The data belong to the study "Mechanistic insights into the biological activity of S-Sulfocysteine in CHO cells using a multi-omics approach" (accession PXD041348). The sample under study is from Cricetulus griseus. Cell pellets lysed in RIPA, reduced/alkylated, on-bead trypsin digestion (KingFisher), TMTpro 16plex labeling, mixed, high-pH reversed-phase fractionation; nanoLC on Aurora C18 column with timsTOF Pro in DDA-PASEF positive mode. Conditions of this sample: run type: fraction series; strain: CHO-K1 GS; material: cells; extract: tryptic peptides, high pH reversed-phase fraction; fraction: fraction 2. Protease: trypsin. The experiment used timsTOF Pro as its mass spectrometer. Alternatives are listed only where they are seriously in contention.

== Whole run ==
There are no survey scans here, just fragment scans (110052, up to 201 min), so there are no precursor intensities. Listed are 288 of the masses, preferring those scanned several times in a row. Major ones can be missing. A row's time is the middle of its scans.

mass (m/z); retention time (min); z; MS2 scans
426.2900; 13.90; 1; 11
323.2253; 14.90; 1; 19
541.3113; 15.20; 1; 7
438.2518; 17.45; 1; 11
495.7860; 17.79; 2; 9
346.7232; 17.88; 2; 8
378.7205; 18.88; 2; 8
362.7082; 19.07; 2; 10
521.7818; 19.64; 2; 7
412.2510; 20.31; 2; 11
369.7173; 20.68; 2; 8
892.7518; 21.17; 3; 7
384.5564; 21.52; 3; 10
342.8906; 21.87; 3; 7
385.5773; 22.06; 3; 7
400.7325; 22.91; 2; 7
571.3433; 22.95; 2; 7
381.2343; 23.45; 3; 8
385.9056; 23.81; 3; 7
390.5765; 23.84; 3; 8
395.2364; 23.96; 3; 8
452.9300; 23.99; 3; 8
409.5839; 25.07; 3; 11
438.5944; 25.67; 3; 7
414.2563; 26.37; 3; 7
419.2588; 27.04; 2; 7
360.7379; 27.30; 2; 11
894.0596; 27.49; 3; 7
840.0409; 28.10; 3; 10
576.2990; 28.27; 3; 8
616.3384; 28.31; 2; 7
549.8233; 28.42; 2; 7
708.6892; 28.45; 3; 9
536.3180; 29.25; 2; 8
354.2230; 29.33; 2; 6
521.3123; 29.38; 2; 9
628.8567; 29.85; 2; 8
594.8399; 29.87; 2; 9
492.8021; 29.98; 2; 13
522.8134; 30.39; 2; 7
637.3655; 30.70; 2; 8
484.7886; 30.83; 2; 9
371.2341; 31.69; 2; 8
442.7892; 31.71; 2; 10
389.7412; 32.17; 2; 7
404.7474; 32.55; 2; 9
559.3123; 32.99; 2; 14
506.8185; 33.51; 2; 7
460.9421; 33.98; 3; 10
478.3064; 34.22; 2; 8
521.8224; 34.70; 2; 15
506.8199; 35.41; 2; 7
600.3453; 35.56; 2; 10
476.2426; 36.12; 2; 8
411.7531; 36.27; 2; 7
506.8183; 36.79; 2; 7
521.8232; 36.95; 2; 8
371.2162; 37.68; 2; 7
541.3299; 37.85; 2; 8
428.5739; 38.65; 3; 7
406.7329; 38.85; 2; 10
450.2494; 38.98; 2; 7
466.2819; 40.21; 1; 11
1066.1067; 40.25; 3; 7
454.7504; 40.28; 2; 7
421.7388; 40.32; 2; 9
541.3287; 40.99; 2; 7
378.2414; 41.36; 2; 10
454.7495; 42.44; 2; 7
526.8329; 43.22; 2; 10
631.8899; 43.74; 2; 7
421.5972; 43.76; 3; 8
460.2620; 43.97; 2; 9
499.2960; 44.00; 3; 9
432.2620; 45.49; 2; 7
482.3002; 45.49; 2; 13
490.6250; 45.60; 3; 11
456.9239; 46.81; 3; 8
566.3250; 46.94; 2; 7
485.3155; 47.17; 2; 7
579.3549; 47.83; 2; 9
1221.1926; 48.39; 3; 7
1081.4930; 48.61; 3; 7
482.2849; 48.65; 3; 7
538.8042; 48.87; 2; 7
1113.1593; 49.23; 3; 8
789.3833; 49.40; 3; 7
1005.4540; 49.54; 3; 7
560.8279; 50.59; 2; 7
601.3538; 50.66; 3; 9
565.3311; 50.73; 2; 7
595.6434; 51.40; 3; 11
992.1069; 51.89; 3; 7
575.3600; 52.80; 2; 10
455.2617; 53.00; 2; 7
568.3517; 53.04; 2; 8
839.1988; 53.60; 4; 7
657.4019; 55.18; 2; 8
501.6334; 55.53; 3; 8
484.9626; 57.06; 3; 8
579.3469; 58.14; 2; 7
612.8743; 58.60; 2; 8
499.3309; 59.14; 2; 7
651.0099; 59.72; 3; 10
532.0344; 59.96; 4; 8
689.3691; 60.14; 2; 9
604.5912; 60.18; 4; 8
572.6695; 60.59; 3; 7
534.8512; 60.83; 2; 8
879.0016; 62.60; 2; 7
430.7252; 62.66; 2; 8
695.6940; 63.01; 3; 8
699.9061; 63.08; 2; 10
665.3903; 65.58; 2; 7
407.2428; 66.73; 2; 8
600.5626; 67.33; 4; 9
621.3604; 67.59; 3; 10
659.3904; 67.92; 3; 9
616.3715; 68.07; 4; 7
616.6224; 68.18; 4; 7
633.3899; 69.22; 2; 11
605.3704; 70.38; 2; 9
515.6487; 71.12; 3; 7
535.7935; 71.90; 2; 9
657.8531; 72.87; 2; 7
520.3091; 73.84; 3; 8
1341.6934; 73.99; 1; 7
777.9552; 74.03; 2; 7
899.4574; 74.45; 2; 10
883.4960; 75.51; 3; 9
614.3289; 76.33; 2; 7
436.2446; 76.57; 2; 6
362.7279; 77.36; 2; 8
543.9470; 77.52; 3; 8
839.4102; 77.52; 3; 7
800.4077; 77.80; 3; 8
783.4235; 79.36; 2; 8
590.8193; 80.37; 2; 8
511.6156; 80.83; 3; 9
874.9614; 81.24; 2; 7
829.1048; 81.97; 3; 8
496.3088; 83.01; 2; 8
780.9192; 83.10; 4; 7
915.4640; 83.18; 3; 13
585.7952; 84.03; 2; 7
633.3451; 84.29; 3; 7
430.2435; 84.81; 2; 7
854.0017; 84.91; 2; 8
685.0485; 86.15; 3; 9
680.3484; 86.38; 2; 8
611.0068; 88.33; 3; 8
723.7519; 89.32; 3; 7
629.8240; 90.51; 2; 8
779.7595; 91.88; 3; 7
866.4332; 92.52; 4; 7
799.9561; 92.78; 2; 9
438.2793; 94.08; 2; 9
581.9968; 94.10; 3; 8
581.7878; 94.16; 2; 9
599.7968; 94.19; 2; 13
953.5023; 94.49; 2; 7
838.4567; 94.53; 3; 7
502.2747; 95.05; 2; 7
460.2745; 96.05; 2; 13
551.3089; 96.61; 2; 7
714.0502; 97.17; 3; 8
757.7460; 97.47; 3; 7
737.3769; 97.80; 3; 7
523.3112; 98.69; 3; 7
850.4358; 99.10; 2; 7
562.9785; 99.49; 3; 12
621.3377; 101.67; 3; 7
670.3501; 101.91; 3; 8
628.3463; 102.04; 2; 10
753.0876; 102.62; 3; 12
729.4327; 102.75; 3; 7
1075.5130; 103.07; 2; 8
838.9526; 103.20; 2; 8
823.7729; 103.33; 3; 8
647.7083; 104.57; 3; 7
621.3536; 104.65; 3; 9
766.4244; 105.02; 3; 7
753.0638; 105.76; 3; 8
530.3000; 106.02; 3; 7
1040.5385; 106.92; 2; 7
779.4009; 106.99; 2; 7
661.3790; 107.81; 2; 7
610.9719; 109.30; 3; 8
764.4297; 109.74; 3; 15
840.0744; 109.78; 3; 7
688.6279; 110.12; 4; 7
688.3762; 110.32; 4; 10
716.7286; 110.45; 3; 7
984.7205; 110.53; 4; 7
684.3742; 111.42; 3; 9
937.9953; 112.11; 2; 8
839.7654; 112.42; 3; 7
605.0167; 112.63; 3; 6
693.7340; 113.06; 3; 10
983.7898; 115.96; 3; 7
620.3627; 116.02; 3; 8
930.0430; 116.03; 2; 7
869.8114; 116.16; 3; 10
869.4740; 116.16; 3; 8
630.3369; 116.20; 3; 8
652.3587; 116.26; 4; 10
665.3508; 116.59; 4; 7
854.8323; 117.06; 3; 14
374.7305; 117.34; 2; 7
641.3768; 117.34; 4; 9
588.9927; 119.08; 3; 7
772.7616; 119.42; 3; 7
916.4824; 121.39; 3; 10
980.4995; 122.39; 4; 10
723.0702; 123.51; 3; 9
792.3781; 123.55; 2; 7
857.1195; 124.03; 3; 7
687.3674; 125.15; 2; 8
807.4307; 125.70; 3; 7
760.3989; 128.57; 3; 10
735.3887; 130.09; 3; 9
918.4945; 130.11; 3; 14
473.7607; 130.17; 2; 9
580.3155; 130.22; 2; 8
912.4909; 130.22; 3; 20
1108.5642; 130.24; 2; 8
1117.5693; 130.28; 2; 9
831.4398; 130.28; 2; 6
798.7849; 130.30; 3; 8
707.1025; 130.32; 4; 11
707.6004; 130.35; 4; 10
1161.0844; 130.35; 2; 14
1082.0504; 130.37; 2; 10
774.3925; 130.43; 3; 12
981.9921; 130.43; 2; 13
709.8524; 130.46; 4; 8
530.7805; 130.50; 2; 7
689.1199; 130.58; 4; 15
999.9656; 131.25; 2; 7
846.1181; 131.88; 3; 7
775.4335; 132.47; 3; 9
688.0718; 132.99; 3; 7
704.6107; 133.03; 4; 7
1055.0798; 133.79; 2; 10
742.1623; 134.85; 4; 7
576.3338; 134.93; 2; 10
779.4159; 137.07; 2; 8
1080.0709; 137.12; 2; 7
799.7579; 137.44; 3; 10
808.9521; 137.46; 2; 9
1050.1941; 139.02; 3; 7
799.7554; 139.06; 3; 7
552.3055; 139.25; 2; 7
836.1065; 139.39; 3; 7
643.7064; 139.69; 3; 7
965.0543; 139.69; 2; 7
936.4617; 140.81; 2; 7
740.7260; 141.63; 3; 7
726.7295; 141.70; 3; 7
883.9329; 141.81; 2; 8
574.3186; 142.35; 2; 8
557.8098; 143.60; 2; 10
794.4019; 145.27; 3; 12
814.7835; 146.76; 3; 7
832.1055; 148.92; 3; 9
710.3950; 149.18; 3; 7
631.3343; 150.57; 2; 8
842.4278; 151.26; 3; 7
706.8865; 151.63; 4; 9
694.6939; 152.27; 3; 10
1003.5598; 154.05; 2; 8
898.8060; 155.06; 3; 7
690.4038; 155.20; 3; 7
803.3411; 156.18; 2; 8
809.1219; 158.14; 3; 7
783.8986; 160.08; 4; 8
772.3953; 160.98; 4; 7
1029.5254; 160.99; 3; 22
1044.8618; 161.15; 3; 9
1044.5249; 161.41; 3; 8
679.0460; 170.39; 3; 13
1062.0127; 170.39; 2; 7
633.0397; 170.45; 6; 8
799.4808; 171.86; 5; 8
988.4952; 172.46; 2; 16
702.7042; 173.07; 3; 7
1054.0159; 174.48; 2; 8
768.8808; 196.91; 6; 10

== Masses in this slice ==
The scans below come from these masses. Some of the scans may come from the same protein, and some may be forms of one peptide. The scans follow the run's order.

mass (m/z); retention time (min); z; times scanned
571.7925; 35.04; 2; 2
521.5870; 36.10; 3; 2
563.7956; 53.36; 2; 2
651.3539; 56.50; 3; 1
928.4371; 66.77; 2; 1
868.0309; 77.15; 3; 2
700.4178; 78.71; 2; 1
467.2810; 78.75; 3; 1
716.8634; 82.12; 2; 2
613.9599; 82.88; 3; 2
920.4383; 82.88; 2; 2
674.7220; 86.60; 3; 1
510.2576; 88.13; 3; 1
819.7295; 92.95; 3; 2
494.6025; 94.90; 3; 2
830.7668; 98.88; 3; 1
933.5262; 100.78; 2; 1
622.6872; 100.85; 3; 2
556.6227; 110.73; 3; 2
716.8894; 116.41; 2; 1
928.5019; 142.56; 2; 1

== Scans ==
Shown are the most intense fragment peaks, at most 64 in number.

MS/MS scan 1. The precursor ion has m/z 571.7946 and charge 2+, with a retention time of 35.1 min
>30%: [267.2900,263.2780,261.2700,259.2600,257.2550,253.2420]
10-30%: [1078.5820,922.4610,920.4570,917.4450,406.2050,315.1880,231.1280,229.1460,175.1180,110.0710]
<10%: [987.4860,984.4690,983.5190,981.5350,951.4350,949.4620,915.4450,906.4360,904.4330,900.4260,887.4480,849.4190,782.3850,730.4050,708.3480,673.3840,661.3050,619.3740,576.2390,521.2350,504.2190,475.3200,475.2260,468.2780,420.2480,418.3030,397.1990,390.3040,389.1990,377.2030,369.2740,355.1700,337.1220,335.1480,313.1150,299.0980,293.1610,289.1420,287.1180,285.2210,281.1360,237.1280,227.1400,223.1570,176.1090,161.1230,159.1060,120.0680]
Identified fragments:
175.1180  y1 +R
406.2050  y4 +GSS
521.2350  y5 +D
418.3030  b1 +(+304.21)-I
475.3200  b2 +G
673.3840  b4-CH4SO
730.4050  b5-CH4SO
390.3040  a1
Peptide call: (+304.21)-IGM(+15.99)DGSSR
How sure: 0.90

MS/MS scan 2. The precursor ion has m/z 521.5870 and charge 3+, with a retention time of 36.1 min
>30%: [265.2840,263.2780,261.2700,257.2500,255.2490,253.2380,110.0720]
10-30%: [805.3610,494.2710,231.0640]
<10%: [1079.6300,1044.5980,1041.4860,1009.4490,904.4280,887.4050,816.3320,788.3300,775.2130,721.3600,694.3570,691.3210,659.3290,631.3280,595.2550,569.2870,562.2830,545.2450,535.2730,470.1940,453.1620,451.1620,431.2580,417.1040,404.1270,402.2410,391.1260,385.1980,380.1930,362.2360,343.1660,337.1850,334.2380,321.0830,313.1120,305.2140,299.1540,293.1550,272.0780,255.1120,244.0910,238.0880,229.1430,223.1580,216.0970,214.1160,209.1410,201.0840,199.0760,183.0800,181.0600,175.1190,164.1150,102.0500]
Identified fragments:
175.1190  y1 +R
402.2410  y3 +LN
562.2830  y4 +C(+57.02)
691.3210  y5 +E
805.3610  y6 +N
904.4280  y7 +V
1041.4860  y8 +H
362.2360  b1 +(+304.21)-G
659.3290  b3 +C(+57.02)H
545.2450  y4-NH3
788.3300  y6-NH3
887.4050  y7-NH3
334.2380  a1
494.2710  a2
631.3280  a3
110.0720  immonium H
305.2140  cleaved tag
Peptide call: (+304.21)-GC(+57.02)HVNEC(+57.02)LNR
How sure: 0.99

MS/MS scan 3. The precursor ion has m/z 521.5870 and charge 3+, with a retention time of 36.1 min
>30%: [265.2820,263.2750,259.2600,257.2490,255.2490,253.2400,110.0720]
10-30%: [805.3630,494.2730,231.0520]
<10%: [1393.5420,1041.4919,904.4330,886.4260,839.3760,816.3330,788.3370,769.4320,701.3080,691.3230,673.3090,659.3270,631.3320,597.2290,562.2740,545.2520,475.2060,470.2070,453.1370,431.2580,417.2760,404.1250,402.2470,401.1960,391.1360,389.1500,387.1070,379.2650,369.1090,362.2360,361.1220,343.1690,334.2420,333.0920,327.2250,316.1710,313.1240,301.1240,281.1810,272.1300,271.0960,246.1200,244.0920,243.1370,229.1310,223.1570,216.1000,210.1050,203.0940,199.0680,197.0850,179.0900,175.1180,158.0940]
The same precursor as scan 2 and at about the same time. Recurring here: that scan's b3, y1, y3, y4, y5, y6, y7 and y8.
Identified fragments:
175.1180  y1 +R
402.2470  y3 +LN
562.2740  y4 +C(+57.02)
691.3230  y5 +E
805.3630  y6 +N
904.4330  y7 +V
1041.4919  y8 +H
362.2360  b1 +(+304.21)-G
659.3270  b3 +C(+57.02)H
158.0940  y1-NH3
545.2520  y4-NH3
673.3090  y5-H2O
788.3370  y6-NH3
886.4260  y7-H2O
334.2420  a1
494.2730  a2
631.3320  a3
404.1250  internal NEC(+57.02)
110.0720  immonium H
Peptide call: (+304.21)-GC(+57.02)HVNEC(+57.02)LNR
How sure: 0.99

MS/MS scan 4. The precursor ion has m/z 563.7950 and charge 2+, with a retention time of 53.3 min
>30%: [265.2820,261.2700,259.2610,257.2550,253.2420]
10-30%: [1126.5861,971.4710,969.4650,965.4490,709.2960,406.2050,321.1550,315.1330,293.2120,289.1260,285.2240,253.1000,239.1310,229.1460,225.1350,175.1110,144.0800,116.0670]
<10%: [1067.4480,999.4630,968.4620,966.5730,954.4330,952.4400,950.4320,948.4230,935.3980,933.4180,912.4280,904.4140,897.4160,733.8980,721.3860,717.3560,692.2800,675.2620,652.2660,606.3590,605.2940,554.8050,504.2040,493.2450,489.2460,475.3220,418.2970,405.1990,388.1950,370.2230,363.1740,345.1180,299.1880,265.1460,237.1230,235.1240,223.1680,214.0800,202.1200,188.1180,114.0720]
Compared with scan 1, this peptide measures about 16.00 Da lighter. Recurring here: that scan's b1, b2 and y4.
Identified fragments:
406.2050  y4
652.2660  y6 +MD
709.2960  y7 +G
418.2970  b1 +(+304.21)-I
475.3220  b2 +G
606.3590  b3 +M
721.3860  b4 +D
388.1950  y4-H2O
504.2040  y5-NH3
692.2800  y7-NH3
1126.5861  precursor
Peptide call: (+304.21)-IGMDGSSR
How sure: 0.90

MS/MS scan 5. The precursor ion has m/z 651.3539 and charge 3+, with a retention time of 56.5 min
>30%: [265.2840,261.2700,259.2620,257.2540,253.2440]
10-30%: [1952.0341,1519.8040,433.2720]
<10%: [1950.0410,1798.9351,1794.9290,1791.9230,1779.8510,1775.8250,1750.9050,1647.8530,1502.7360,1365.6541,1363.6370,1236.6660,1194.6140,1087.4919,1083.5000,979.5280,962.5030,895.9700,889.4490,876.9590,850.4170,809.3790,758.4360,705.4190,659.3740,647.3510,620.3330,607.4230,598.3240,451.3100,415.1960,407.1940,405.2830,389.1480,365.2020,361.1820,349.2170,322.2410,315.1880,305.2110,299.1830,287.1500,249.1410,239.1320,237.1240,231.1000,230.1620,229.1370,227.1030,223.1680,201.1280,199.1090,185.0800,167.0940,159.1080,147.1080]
Identified fragments:
607.4230  y2 +RK(+304.21)
979.5280  y5 +PC(+57.02)D
1194.6140  y7 +TN
647.3510  y8++ +V
1519.8040  y10 +PE
433.2720  b1 +(+304.21)-Q
659.3740  b3 +PE
758.4360  b4 +V
705.4190  y3-NH3
962.5030  y5-NH3
1502.7360  y10-NH3
405.2830  a1
Peptide call: (+304.21)-QPEVTNPC(+57.02)DRK(+304.21)
How sure: 0.90

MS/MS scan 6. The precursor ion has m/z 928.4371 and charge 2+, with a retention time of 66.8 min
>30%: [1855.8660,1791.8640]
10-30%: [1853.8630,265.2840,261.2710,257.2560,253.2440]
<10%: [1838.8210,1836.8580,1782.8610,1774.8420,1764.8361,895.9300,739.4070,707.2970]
Identified fragments:
739.4070  y3 +QC(+57.02)K(+304.21)
1855.8660  precursor
Peptide call: (+304.21)-C(+57.02)DM(+15.99)DQFQC(+57.02)K(+304.21)
How sure: 0.60

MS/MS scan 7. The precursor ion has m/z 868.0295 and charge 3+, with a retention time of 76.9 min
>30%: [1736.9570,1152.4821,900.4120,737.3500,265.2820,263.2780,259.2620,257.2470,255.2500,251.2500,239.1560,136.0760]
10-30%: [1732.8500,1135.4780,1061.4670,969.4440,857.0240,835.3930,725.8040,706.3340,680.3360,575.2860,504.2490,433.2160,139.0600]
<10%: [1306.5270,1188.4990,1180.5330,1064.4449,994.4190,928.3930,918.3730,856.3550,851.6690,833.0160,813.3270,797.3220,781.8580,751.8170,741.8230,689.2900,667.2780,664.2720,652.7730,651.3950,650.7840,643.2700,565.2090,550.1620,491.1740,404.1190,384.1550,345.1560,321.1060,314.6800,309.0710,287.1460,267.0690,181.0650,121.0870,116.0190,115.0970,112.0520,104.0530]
Identified fragments:
433.2160  y4
504.2490  y5 +A
575.2860  y6 +A
706.3340  y7 +M
994.4190  y9 +C(+57.02)Q
1152.4821  y11 +GT
680.3360  b3 +(+304.21)-QC(+57.02)S
737.3500  b4 +G
900.4120  b5 +Y
689.2900  y7-NH3
345.1560  y7-NH3++
1135.4780  y11-NH3
404.1190  internal C(+57.02)EN
491.1740  internal C(+57.02)QMA
104.0530  immonium M
136.0760  immonium Y
Peptide call: (+304.21)-QC(+57.02)SGYC(+57.02)ENFGTC(+57.02)QMAANGSR
How sure: 0.90

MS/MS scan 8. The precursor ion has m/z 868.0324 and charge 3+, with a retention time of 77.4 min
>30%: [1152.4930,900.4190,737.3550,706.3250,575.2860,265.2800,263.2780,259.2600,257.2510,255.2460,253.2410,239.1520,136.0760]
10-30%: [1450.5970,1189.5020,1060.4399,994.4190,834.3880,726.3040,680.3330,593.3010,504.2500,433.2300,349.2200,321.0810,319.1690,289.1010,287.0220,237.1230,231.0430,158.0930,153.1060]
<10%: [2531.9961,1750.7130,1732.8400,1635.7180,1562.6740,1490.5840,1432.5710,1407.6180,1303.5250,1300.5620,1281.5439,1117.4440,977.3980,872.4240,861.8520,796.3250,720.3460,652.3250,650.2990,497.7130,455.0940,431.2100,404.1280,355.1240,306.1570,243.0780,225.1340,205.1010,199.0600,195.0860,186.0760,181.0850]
Same precursor as scan 7 and at about the same time. Shared peaks include that scan's b3, b4, b5, y5, y6, y7, y9 and y11.
Identified fragments:
319.1690  y3 +GSR
504.2500  y5 +AN
575.2860  y6 +A
706.3250  y7 +M
834.3880  y8 +Q
994.4190  y9 +C(+57.02)
497.7130  y9++
1152.4930  y11 +GT
593.3010  b2 +(+304.21)-QC(+57.02)
680.3330  b3 +S
737.3550  b4 +G
900.4190  b5 +Y
1060.4399  b6 +C(+57.02)
1189.5020  b7 +E
1303.5250  b8 +N
1450.5970  b9 +F
158.0930  y1-NH3
977.3980  y9-NH3
1281.5439  y12-H2O
1432.5710  b9-H2O
1490.5840  b10-NH3
1750.7130  b12-H2O
872.4240  a5
136.0760  immonium Y
Peptide call: (+304.21)-QC(+57.02)SGYC(+57.02)ENFGTC(+57.02)QMAANGSR
How sure: 0.99

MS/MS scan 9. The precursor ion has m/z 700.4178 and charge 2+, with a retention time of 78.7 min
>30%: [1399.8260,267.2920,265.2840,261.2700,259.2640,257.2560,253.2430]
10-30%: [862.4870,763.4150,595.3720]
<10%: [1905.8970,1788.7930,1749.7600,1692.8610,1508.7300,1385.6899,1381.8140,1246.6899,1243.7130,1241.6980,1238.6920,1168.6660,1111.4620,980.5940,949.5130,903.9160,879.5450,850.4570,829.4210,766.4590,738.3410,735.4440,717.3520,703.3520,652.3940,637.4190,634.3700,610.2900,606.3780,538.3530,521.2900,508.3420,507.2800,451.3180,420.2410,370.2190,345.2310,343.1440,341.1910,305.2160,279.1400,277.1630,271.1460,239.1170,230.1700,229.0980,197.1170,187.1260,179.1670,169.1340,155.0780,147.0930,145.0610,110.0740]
Identified fragments:
451.3180  y1 +K(+304.21)
538.3530  y2 +S
637.4190  y3 +V
766.4590  y4 +E
879.5450  y5 +I
980.5940  y6 +T
420.2410  b1 +(+304.21)-D
521.2900  b2 +T
634.3700  b3 +I
763.4150  b4 +E
862.4870  b5 +V
949.5130  b6 +S
606.3780  a3
1399.8260  precursor
305.2160  cleaved tag
Peptide call: (+304.21)-DTIEVSK(+304.21)
How sure: 0.90

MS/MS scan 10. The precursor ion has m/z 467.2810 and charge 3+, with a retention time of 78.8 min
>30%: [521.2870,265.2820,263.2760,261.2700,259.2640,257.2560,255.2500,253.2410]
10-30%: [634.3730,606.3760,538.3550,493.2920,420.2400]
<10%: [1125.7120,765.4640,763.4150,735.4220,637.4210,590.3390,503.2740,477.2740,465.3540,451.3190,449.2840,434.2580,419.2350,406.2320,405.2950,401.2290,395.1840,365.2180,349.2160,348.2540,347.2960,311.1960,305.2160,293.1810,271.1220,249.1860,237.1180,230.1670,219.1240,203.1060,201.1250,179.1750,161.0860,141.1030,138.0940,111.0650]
Same neutral mass as scan 9, in a different charge state and at about the same time. Shared peaks include scan 9's b1, b2, b3, b4, y1, y2 and y3.
Identified fragments:
451.3190  y1 +K(+304.21)
538.3550  y2 +S
637.4210  y3 +V
420.2400  b1 +(+304.21)-D
521.2870  b2 +T
634.3730  b3 +I
763.4150  b4 +E
503.2740  b2-H2O
493.2920  a2
606.3760  a3
735.4220  a4
305.2160  cleaved tag
Peptide call: (+304.21)-DTIEVSK(+304.21)
How sure: 0.98

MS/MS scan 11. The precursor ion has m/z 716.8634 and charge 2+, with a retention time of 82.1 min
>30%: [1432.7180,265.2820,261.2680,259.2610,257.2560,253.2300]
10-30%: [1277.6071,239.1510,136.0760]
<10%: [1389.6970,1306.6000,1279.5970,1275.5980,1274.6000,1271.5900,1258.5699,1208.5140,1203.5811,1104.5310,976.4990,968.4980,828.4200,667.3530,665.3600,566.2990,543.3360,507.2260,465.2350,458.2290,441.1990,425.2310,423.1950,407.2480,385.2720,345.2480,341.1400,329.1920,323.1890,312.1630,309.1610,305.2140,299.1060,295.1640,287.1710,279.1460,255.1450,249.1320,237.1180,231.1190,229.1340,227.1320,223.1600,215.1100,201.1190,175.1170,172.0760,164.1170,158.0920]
Identified fragments:
175.1170  y1 +R
329.1920  y3 +GP
458.2290  y4 +E
968.4980  y8
566.2990  b2 +(+304.21)-C(+57.02)T
665.3600  b3 +V
828.4200  b4 +Y
1104.5310  b6 +FE
158.0920  y1-NH3
255.1450  y2-NH3
312.1630  y3-NH3
1432.7180  precursor
136.0760  immonium Y
305.2140  cleaved tag
Peptide call: (+304.21)-C(+57.02)TVYFEGPR
How sure: 0.90

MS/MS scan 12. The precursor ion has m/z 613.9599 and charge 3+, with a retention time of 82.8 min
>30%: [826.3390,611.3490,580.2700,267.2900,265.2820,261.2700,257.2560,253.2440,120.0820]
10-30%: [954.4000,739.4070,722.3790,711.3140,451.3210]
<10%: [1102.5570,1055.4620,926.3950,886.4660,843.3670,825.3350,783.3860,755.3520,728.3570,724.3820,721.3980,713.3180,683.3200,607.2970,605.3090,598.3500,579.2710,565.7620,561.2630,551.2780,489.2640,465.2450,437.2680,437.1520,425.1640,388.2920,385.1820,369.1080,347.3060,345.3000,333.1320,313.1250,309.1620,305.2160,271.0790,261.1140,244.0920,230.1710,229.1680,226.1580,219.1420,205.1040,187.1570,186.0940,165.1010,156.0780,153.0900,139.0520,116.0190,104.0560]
Identified fragments:
451.3210  y1 +K(+304.21)
611.3490  y2 +C(+57.02)
739.4070  y3 +Q
886.4660  y4 +F
465.2450  b1 +(+304.21)-C(+57.02)
580.2700  b2 +D
711.3140  b3 +M
826.3390  b4 +D
954.4000  b5 +Q
721.3980  y3-H2O
722.3790  y3-NH3
683.3200  a3
120.0820  immonium F
305.2160  cleaved tag
Peptide call: (+304.21)-C(+57.02)DMDQFQC(+57.02)K(+304.21)
How sure: 0.99

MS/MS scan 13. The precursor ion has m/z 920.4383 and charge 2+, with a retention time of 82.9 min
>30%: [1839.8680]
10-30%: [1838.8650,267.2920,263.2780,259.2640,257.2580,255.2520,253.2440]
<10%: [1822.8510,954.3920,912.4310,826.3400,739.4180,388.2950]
The same neutral mass as scan 12, in a different charge state and at about the same time. Recurring here: that scan's b4, b5 and y3.
Identified fragments:
739.4180  y3 +QC(+57.02)K(+304.21)
826.3400  b4
954.3920  b5 +Q
1839.8680  precursor
Peptide call: (+304.21)-C(+57.02)DMDQFQC(+57.02)K(+304.21)
How sure: 0.90

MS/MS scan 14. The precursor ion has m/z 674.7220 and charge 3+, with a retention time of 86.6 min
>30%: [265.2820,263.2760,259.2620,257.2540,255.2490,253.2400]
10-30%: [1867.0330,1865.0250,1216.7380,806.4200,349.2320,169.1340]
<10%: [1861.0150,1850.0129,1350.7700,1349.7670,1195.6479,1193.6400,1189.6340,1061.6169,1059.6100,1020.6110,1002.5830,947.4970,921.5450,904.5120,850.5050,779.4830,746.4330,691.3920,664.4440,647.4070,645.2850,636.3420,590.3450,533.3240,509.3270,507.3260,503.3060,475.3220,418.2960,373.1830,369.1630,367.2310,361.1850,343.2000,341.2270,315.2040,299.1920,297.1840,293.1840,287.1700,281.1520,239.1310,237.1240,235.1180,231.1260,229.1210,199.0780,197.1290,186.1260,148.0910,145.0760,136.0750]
Identified fragments:
664.4440  y3 +GK(+304.21)R
850.5050  y5 +AD
921.5450  y6 +A
1020.6110  y7 +V
1216.7380  y9 +PV
418.2960  b1 +(+304.21)-L
533.3240  b2 +D
590.3450  b3 +G
691.3920  b4 +T
806.4200  b5 +D
647.4070  y3-NH3
904.5120  y6-NH3
Peptide call: (+304.21)-LDGTDPVVAADGK(+304.21)R
How sure: 0.90

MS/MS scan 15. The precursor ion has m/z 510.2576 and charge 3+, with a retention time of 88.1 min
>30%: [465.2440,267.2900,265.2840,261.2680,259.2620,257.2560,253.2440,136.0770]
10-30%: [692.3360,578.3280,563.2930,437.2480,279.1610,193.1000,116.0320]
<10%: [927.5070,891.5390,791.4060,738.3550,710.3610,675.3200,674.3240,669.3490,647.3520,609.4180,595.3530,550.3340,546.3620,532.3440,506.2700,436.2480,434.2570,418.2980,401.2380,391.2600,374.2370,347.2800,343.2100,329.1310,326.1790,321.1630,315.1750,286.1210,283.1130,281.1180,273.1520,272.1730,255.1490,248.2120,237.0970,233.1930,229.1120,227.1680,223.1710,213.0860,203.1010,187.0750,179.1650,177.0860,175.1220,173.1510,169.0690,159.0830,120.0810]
Identified fragments:
175.1220  y1 +R
272.1730  y2 +P
343.2100  y3 +A
506.2700  y4 +Y
563.2930  y5 +G
692.3360  y6 +E
791.4060  y7 +V
465.2440  b1 +(+304.21)-C(+57.02)
578.3280  b2 +L
738.3550  b3 +C(+57.02)
255.1490  y2-NH3
326.1790  y3-NH3
674.3240  y6-H2O
675.3200  y6-NH3
437.2480  a1
550.3340  a2
710.3610  a3
136.0770  immonium Y
Peptide call: (+304.21)-C(+57.02)LC(+57.02)VEGYAPR
How sure: 0.99

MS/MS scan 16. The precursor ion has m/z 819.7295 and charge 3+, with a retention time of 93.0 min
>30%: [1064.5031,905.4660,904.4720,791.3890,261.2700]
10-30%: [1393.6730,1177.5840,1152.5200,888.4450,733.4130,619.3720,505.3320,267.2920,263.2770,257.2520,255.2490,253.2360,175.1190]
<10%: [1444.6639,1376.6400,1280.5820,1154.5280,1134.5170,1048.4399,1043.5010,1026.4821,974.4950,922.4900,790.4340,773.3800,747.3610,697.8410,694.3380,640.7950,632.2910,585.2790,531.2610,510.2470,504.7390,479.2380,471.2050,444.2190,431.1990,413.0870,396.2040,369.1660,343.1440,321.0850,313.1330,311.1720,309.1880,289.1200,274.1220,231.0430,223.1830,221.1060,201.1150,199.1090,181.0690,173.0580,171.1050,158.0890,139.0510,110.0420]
Identified fragments:
175.1190  y1 +R
694.3380  y6
791.3890  y7 +P
396.2040  y7++
904.4720  y8 +L
1064.5031  y9 +C(+57.02)
1177.5840  y10 +L
505.3320  b2 +(+304.21)-SI
619.3720  b3 +N
733.4130  b4 +N
790.4340  b5 +G
905.4660  b6 +D
1152.5200  b8 +C(+57.02)S
1280.5820  b9 +Q
1393.6730  b10 +L
773.3800  y7-H2O
444.2190  y8-NH3++
888.4450  b6-NH3
1134.5170  b8-H2O
1376.6400  b10-NH3
199.1090  internal PT
274.1220  internal LC(+57.02)
Peptide call: (+304.21)-SINNGDC(+57.02)SQLC(+57.02)LPTSETTR
How sure: 0.99

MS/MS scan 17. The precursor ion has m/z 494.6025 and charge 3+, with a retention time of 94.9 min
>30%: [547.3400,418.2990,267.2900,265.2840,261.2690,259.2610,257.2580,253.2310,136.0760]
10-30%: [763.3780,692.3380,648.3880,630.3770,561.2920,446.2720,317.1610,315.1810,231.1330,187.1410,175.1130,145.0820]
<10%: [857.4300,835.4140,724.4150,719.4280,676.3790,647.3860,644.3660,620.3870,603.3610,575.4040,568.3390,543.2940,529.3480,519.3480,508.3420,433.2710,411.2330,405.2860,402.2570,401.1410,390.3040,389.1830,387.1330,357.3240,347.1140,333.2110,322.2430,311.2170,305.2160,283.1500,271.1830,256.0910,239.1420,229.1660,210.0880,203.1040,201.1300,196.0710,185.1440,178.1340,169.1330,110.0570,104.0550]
Identified fragments:
446.2720  y4
561.2920  y5 +D
692.3380  y6 +M
763.3780  y7 +A
418.2990  b1 +(+304.21)-I
547.3400  b2 +E
648.3880  b3 +T
719.4280  b4 +A
543.2940  y5-H2O
630.3770  b3-H2O
390.3040  a1
519.3480  a2
620.3870  a3
104.0550  immonium M
305.2160  cleaved tag
Peptide call: (+304.21)-IETAAMDGTLR
How sure: 0.99

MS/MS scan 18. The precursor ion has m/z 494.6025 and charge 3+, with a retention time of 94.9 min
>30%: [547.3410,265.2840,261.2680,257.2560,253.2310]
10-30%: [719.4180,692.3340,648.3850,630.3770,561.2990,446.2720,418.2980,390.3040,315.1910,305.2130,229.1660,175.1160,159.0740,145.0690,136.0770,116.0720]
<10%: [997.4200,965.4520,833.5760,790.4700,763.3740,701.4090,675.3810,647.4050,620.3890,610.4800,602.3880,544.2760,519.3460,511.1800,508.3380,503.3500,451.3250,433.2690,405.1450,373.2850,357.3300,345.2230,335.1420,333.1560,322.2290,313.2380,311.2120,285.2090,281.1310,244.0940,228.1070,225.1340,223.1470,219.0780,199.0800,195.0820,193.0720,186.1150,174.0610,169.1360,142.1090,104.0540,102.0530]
Same precursor as scan 17 and at about the same time. Recurring here: scan 17's b1, b2, b3, b4, y4, y5, y6 and y7.
Identified fragments:
175.1160  y1 +R
446.2720  y4 +GTL
561.2990  y5 +D
692.3340  y6 +M
763.3740  y7 +A
418.2980  b1 +(+304.21)-I
547.3410  b2 +E
648.3850  b3 +T
719.4180  b4 +A
790.4700  b5 +A
544.2760  y5-NH3
630.3770  b3-H2O
701.4090  b4-H2O
390.3040  a1
519.3460  a2
620.3890  a3
405.1450  internal MDGT
104.0540  immonium M
305.2130  cleaved tag
Peptide call: (+304.21)-IETAAMDGTLR
How sure: 0.99

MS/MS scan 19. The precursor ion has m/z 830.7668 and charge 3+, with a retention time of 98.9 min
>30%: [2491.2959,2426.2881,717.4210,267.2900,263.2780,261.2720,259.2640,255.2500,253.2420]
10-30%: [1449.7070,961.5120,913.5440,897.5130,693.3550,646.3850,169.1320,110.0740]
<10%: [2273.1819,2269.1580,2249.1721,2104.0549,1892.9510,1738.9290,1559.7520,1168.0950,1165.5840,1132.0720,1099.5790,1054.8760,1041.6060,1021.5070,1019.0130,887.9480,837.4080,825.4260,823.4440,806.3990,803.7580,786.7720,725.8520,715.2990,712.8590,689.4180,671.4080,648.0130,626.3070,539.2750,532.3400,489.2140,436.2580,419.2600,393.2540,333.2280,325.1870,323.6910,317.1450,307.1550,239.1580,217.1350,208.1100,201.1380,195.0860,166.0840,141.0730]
Identified fragments:
961.5120  y5
1449.7070  y9
419.2600  b1 +(+304.21)-N
532.3400  b2 +L
646.3850  b3 +N
717.4210  b4 +A
913.5440  b6 +PV
1041.6060  b7 +Q
1892.9510  b14
897.5130  y5-CH4SO
1559.7520  y10-H2O
110.0740  immonium H
Peptide call: (+304.21)-NLNAPVQPFEDPEHM(+15.99)K(+304.21)
How sure: 0.99

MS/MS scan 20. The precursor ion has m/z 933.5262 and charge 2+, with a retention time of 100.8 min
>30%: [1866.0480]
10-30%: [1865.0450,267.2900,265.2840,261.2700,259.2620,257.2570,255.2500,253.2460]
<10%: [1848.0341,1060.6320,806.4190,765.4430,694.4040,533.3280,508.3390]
Compared with scan 14, the neutral mass is about 156.11 Da lighter. The peaks in common include that scan's b2 and b5. Shifted by that mass: that scan's y3 to 508.3390 (y2 here), y5 to 694.4040 (y4 here), y6 to 765.4430 (y5 here), y9 to 1060.6320 (y8 here).
Identified fragments:
508.3390  y2 +GK(+304.21)
694.4040  y4 +AD
765.4430  y5 +A
1060.6320  y8 +PVV
533.3280  b2 +(+304.21)-LD
806.4190  b5 +GTD
1866.0480  precursor
Peptide call: (+304.21)-LDGTDPVVAADGK(+304.21)
How sure: 0.90

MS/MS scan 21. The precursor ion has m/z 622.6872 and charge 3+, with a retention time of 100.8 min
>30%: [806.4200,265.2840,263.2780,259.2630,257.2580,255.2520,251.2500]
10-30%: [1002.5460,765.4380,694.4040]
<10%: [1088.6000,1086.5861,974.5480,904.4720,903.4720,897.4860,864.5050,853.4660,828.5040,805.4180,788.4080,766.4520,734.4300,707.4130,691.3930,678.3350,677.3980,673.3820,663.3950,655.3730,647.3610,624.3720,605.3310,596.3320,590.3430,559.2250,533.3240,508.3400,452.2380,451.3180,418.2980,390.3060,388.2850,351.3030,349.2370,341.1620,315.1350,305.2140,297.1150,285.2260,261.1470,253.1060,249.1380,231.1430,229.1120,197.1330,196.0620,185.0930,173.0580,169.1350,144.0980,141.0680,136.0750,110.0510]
Same neutral mass as scan 20, in a different charge state and at about the same time. The peaks in common include that scan's b2, b5, y2, y4 and y5.
Identified fragments:
451.3180  y1 +K(+304.21)
508.3400  y2 +G
694.4040  y4 +AD
765.4380  y5 +A
864.5050  y6 +V
418.2980  b1 +(+304.21)-L
533.3240  b2 +D
590.3430  b3 +G
691.3930  b4 +T
806.4200  b5 +D
903.4720  b6 +P
1002.5460  b7 +V
673.3820  b4-H2O
788.4080  b5-H2O
390.3060  a1
663.3950  a4
974.5480  a7
305.2140  cleaved tag
Peptide call: (+304.21)-LDGTDPVVAADGK(+304.21)
How sure: 0.99

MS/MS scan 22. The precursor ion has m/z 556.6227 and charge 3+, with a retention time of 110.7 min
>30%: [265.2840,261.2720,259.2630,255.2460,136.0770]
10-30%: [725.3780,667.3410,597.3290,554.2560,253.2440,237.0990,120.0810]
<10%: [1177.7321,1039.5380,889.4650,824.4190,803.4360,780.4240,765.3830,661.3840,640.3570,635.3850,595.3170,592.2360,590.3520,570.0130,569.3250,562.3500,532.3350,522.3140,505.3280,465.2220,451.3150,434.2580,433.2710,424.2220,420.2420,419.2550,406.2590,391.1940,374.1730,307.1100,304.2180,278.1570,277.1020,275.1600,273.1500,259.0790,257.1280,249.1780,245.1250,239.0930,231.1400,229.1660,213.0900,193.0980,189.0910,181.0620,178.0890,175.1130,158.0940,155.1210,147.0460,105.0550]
Identified fragments:
391.1940  y3 +SER
554.2560  y4 +Y
667.3410  y5 +L
780.4240  y6 +L
434.2580  b1 +(+304.21)-E
725.3780  b4 +YAG
158.0940  y1-NH3
406.2590  a1
569.3250  a2
640.3570  a3
136.0770  immonium Y
Peptide call: (+304.21)-EYAGYLLYSER
How sure: 0.99

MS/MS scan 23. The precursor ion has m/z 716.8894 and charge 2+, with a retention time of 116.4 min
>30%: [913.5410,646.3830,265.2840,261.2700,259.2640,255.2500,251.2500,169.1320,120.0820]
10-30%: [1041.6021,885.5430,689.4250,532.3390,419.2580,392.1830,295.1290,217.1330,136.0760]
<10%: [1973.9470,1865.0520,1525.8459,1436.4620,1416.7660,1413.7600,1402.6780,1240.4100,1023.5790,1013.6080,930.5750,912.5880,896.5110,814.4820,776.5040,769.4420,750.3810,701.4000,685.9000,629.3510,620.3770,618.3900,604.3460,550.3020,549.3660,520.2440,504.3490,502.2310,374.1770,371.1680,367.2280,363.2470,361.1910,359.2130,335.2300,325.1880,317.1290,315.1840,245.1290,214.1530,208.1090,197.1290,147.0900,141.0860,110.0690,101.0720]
Against scan 19, the neutral mass is about 1057.51 Da lighter. The peaks in common include scan 19's b1, b2, b3, b6 and b7. Shifted by that mass: scan 19's y9 to 392.1830 (y3 here).
Identified fragments:
295.1290  y2 +FE
392.1830  y3 +P
520.2440  y4 +Q
419.2580  b1 +(+304.21)-N
532.3390  b2 +L
646.3830  b3 +N
814.4820  b5 +AP
913.5410  b6 +V
1041.6021  b7 +Q
374.1770  y3-H2O
502.2310  y4-H2O
629.3510  b3-NH3
896.5110  b6-NH3
1023.5790  b7-H2O
504.3490  a2
618.3900  a3
885.5430  a6
1013.6080  a7
325.1880  internal PVQ
101.0720  immonium Q
120.0820  immonium F
Peptide call: (+304.21)-NLNAPVQPFE
How sure: 0.99

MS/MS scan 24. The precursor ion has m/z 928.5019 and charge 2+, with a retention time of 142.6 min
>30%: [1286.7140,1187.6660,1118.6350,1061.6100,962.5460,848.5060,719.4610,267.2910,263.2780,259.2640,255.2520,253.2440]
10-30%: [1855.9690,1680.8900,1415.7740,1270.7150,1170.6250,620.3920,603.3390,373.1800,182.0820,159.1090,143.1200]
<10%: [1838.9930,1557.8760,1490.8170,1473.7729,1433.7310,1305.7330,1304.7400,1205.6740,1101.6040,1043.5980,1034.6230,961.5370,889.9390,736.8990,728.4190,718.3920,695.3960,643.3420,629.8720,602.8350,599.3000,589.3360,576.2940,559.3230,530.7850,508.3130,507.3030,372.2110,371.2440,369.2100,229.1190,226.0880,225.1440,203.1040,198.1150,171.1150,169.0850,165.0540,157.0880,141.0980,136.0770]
Identified fragments:
182.0820  y1 +Y
507.3030  b2 +(+304.21)-TT
620.3920  b3 +I
719.4610  b4 +V
848.5060  b5 +E
962.5460  b6 +N
1061.6100  b7 +V
1118.6350  b8 +G
1205.6740  b9 +S
1304.7400  b10 +V
1490.8170  b12 +EG
1433.7310  y14-NH3
1043.5980  b7-H2O
1101.6040  b8-NH3
1187.6660  b9-H2O
1286.7140  b10-H2O
1415.7740  b11-H2O
1473.7729  b12-NH3
229.1190  internal VE
136.0770  immonium Y
1305.7330  b10 isotope
Peptide call: (+304.21)-TTIVENVGSVEGLAY
How sure: 0.99

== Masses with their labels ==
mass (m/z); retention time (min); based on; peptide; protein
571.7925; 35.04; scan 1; (+304.21)-IGM(+15.99)DGSSR; Lrp1
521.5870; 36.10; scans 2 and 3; (+304.21)-GC(+57.02)HVNEC(+57.02)LNR; Lrp1
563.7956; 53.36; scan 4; (+304.21)-IGMDGSSR; Lrp1
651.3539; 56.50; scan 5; (+304.21)-QPEVTNPC(+57.02)DRK(+304.21); Lrp1
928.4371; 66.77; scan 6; (+304.21)-C(+57.02)DM(+15.99)DQFQC(+57.02)K(+304.21) (uncertain); Lrp1, if the peptide is right
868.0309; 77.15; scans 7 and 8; (+304.21)-QC(+57.02)SGYC(+57.02)ENFGTC(+57.02)QMAANGSR; Lrp1
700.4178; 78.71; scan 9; (+304.21)-DTIEVSK(+304.21); Lrp1
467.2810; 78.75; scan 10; (+304.21)-DTIEVSK(+304.21); Lrp1
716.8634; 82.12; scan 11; (+304.21)-C(+57.02)TVYFEGPR; Lrp1
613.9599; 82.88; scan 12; (+304.21)-C(+57.02)DMDQFQC(+57.02)K(+304.21); Lrp1
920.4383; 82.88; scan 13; (+304.21)-C(+57.02)DMDQFQC(+57.02)K(+304.21); Lrp1
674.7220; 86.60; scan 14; (+304.21)-LDGTDPVVAADGK(+304.21)R; Lrp1
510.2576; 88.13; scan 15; (+304.21)-C(+57.02)LC(+57.02)VEGYAPR; Lrp1
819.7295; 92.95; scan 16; (+304.21)-SINNGDC(+57.02)SQLC(+57.02)LPTSETTR; Lrp1
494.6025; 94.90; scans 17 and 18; (+304.21)-IETAAMDGTLR; Lrp1
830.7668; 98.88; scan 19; (+304.21)-NLNAPVQPFEDPEHM(+15.99)K(+304.21); Lrp1
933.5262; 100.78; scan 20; (+304.21)-LDGTDPVVAADGK(+304.21); Lrp1
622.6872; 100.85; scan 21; (+304.21)-LDGTDPVVAADGK(+304.21); Lrp1
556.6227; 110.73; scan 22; (+304.21)-EYAGYLLYSER; Lrp1
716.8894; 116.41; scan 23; (+304.21)-NLNAPVQPFE; Lrp1
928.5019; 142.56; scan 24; (+304.21)-TTIVENVGSVEGLAY; Lrp1

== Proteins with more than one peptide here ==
- Scans 1, 2, 3, 4, 5, 7, 8, 9, 10, 11, 12, 13, 14, 15, 16, 17, 18, 19, 20, 21, 22, 23 and 24: 16 peptides of Prolow-density lipoprotein receptor-related protein 1 (Lrp1, A0A8C2LX46). These scans cover residues 1851-1869, 2196-2206, 2219-2234, 2276-2290, 2938-2947, 3005-3014, 3124-3130, 3173-3180, 3613-3621, 4026-4036, 4074-4087, 4144-4154, 4307-4326 and 4330-4338 of its 4544 residues. Scan 6 may belong here too.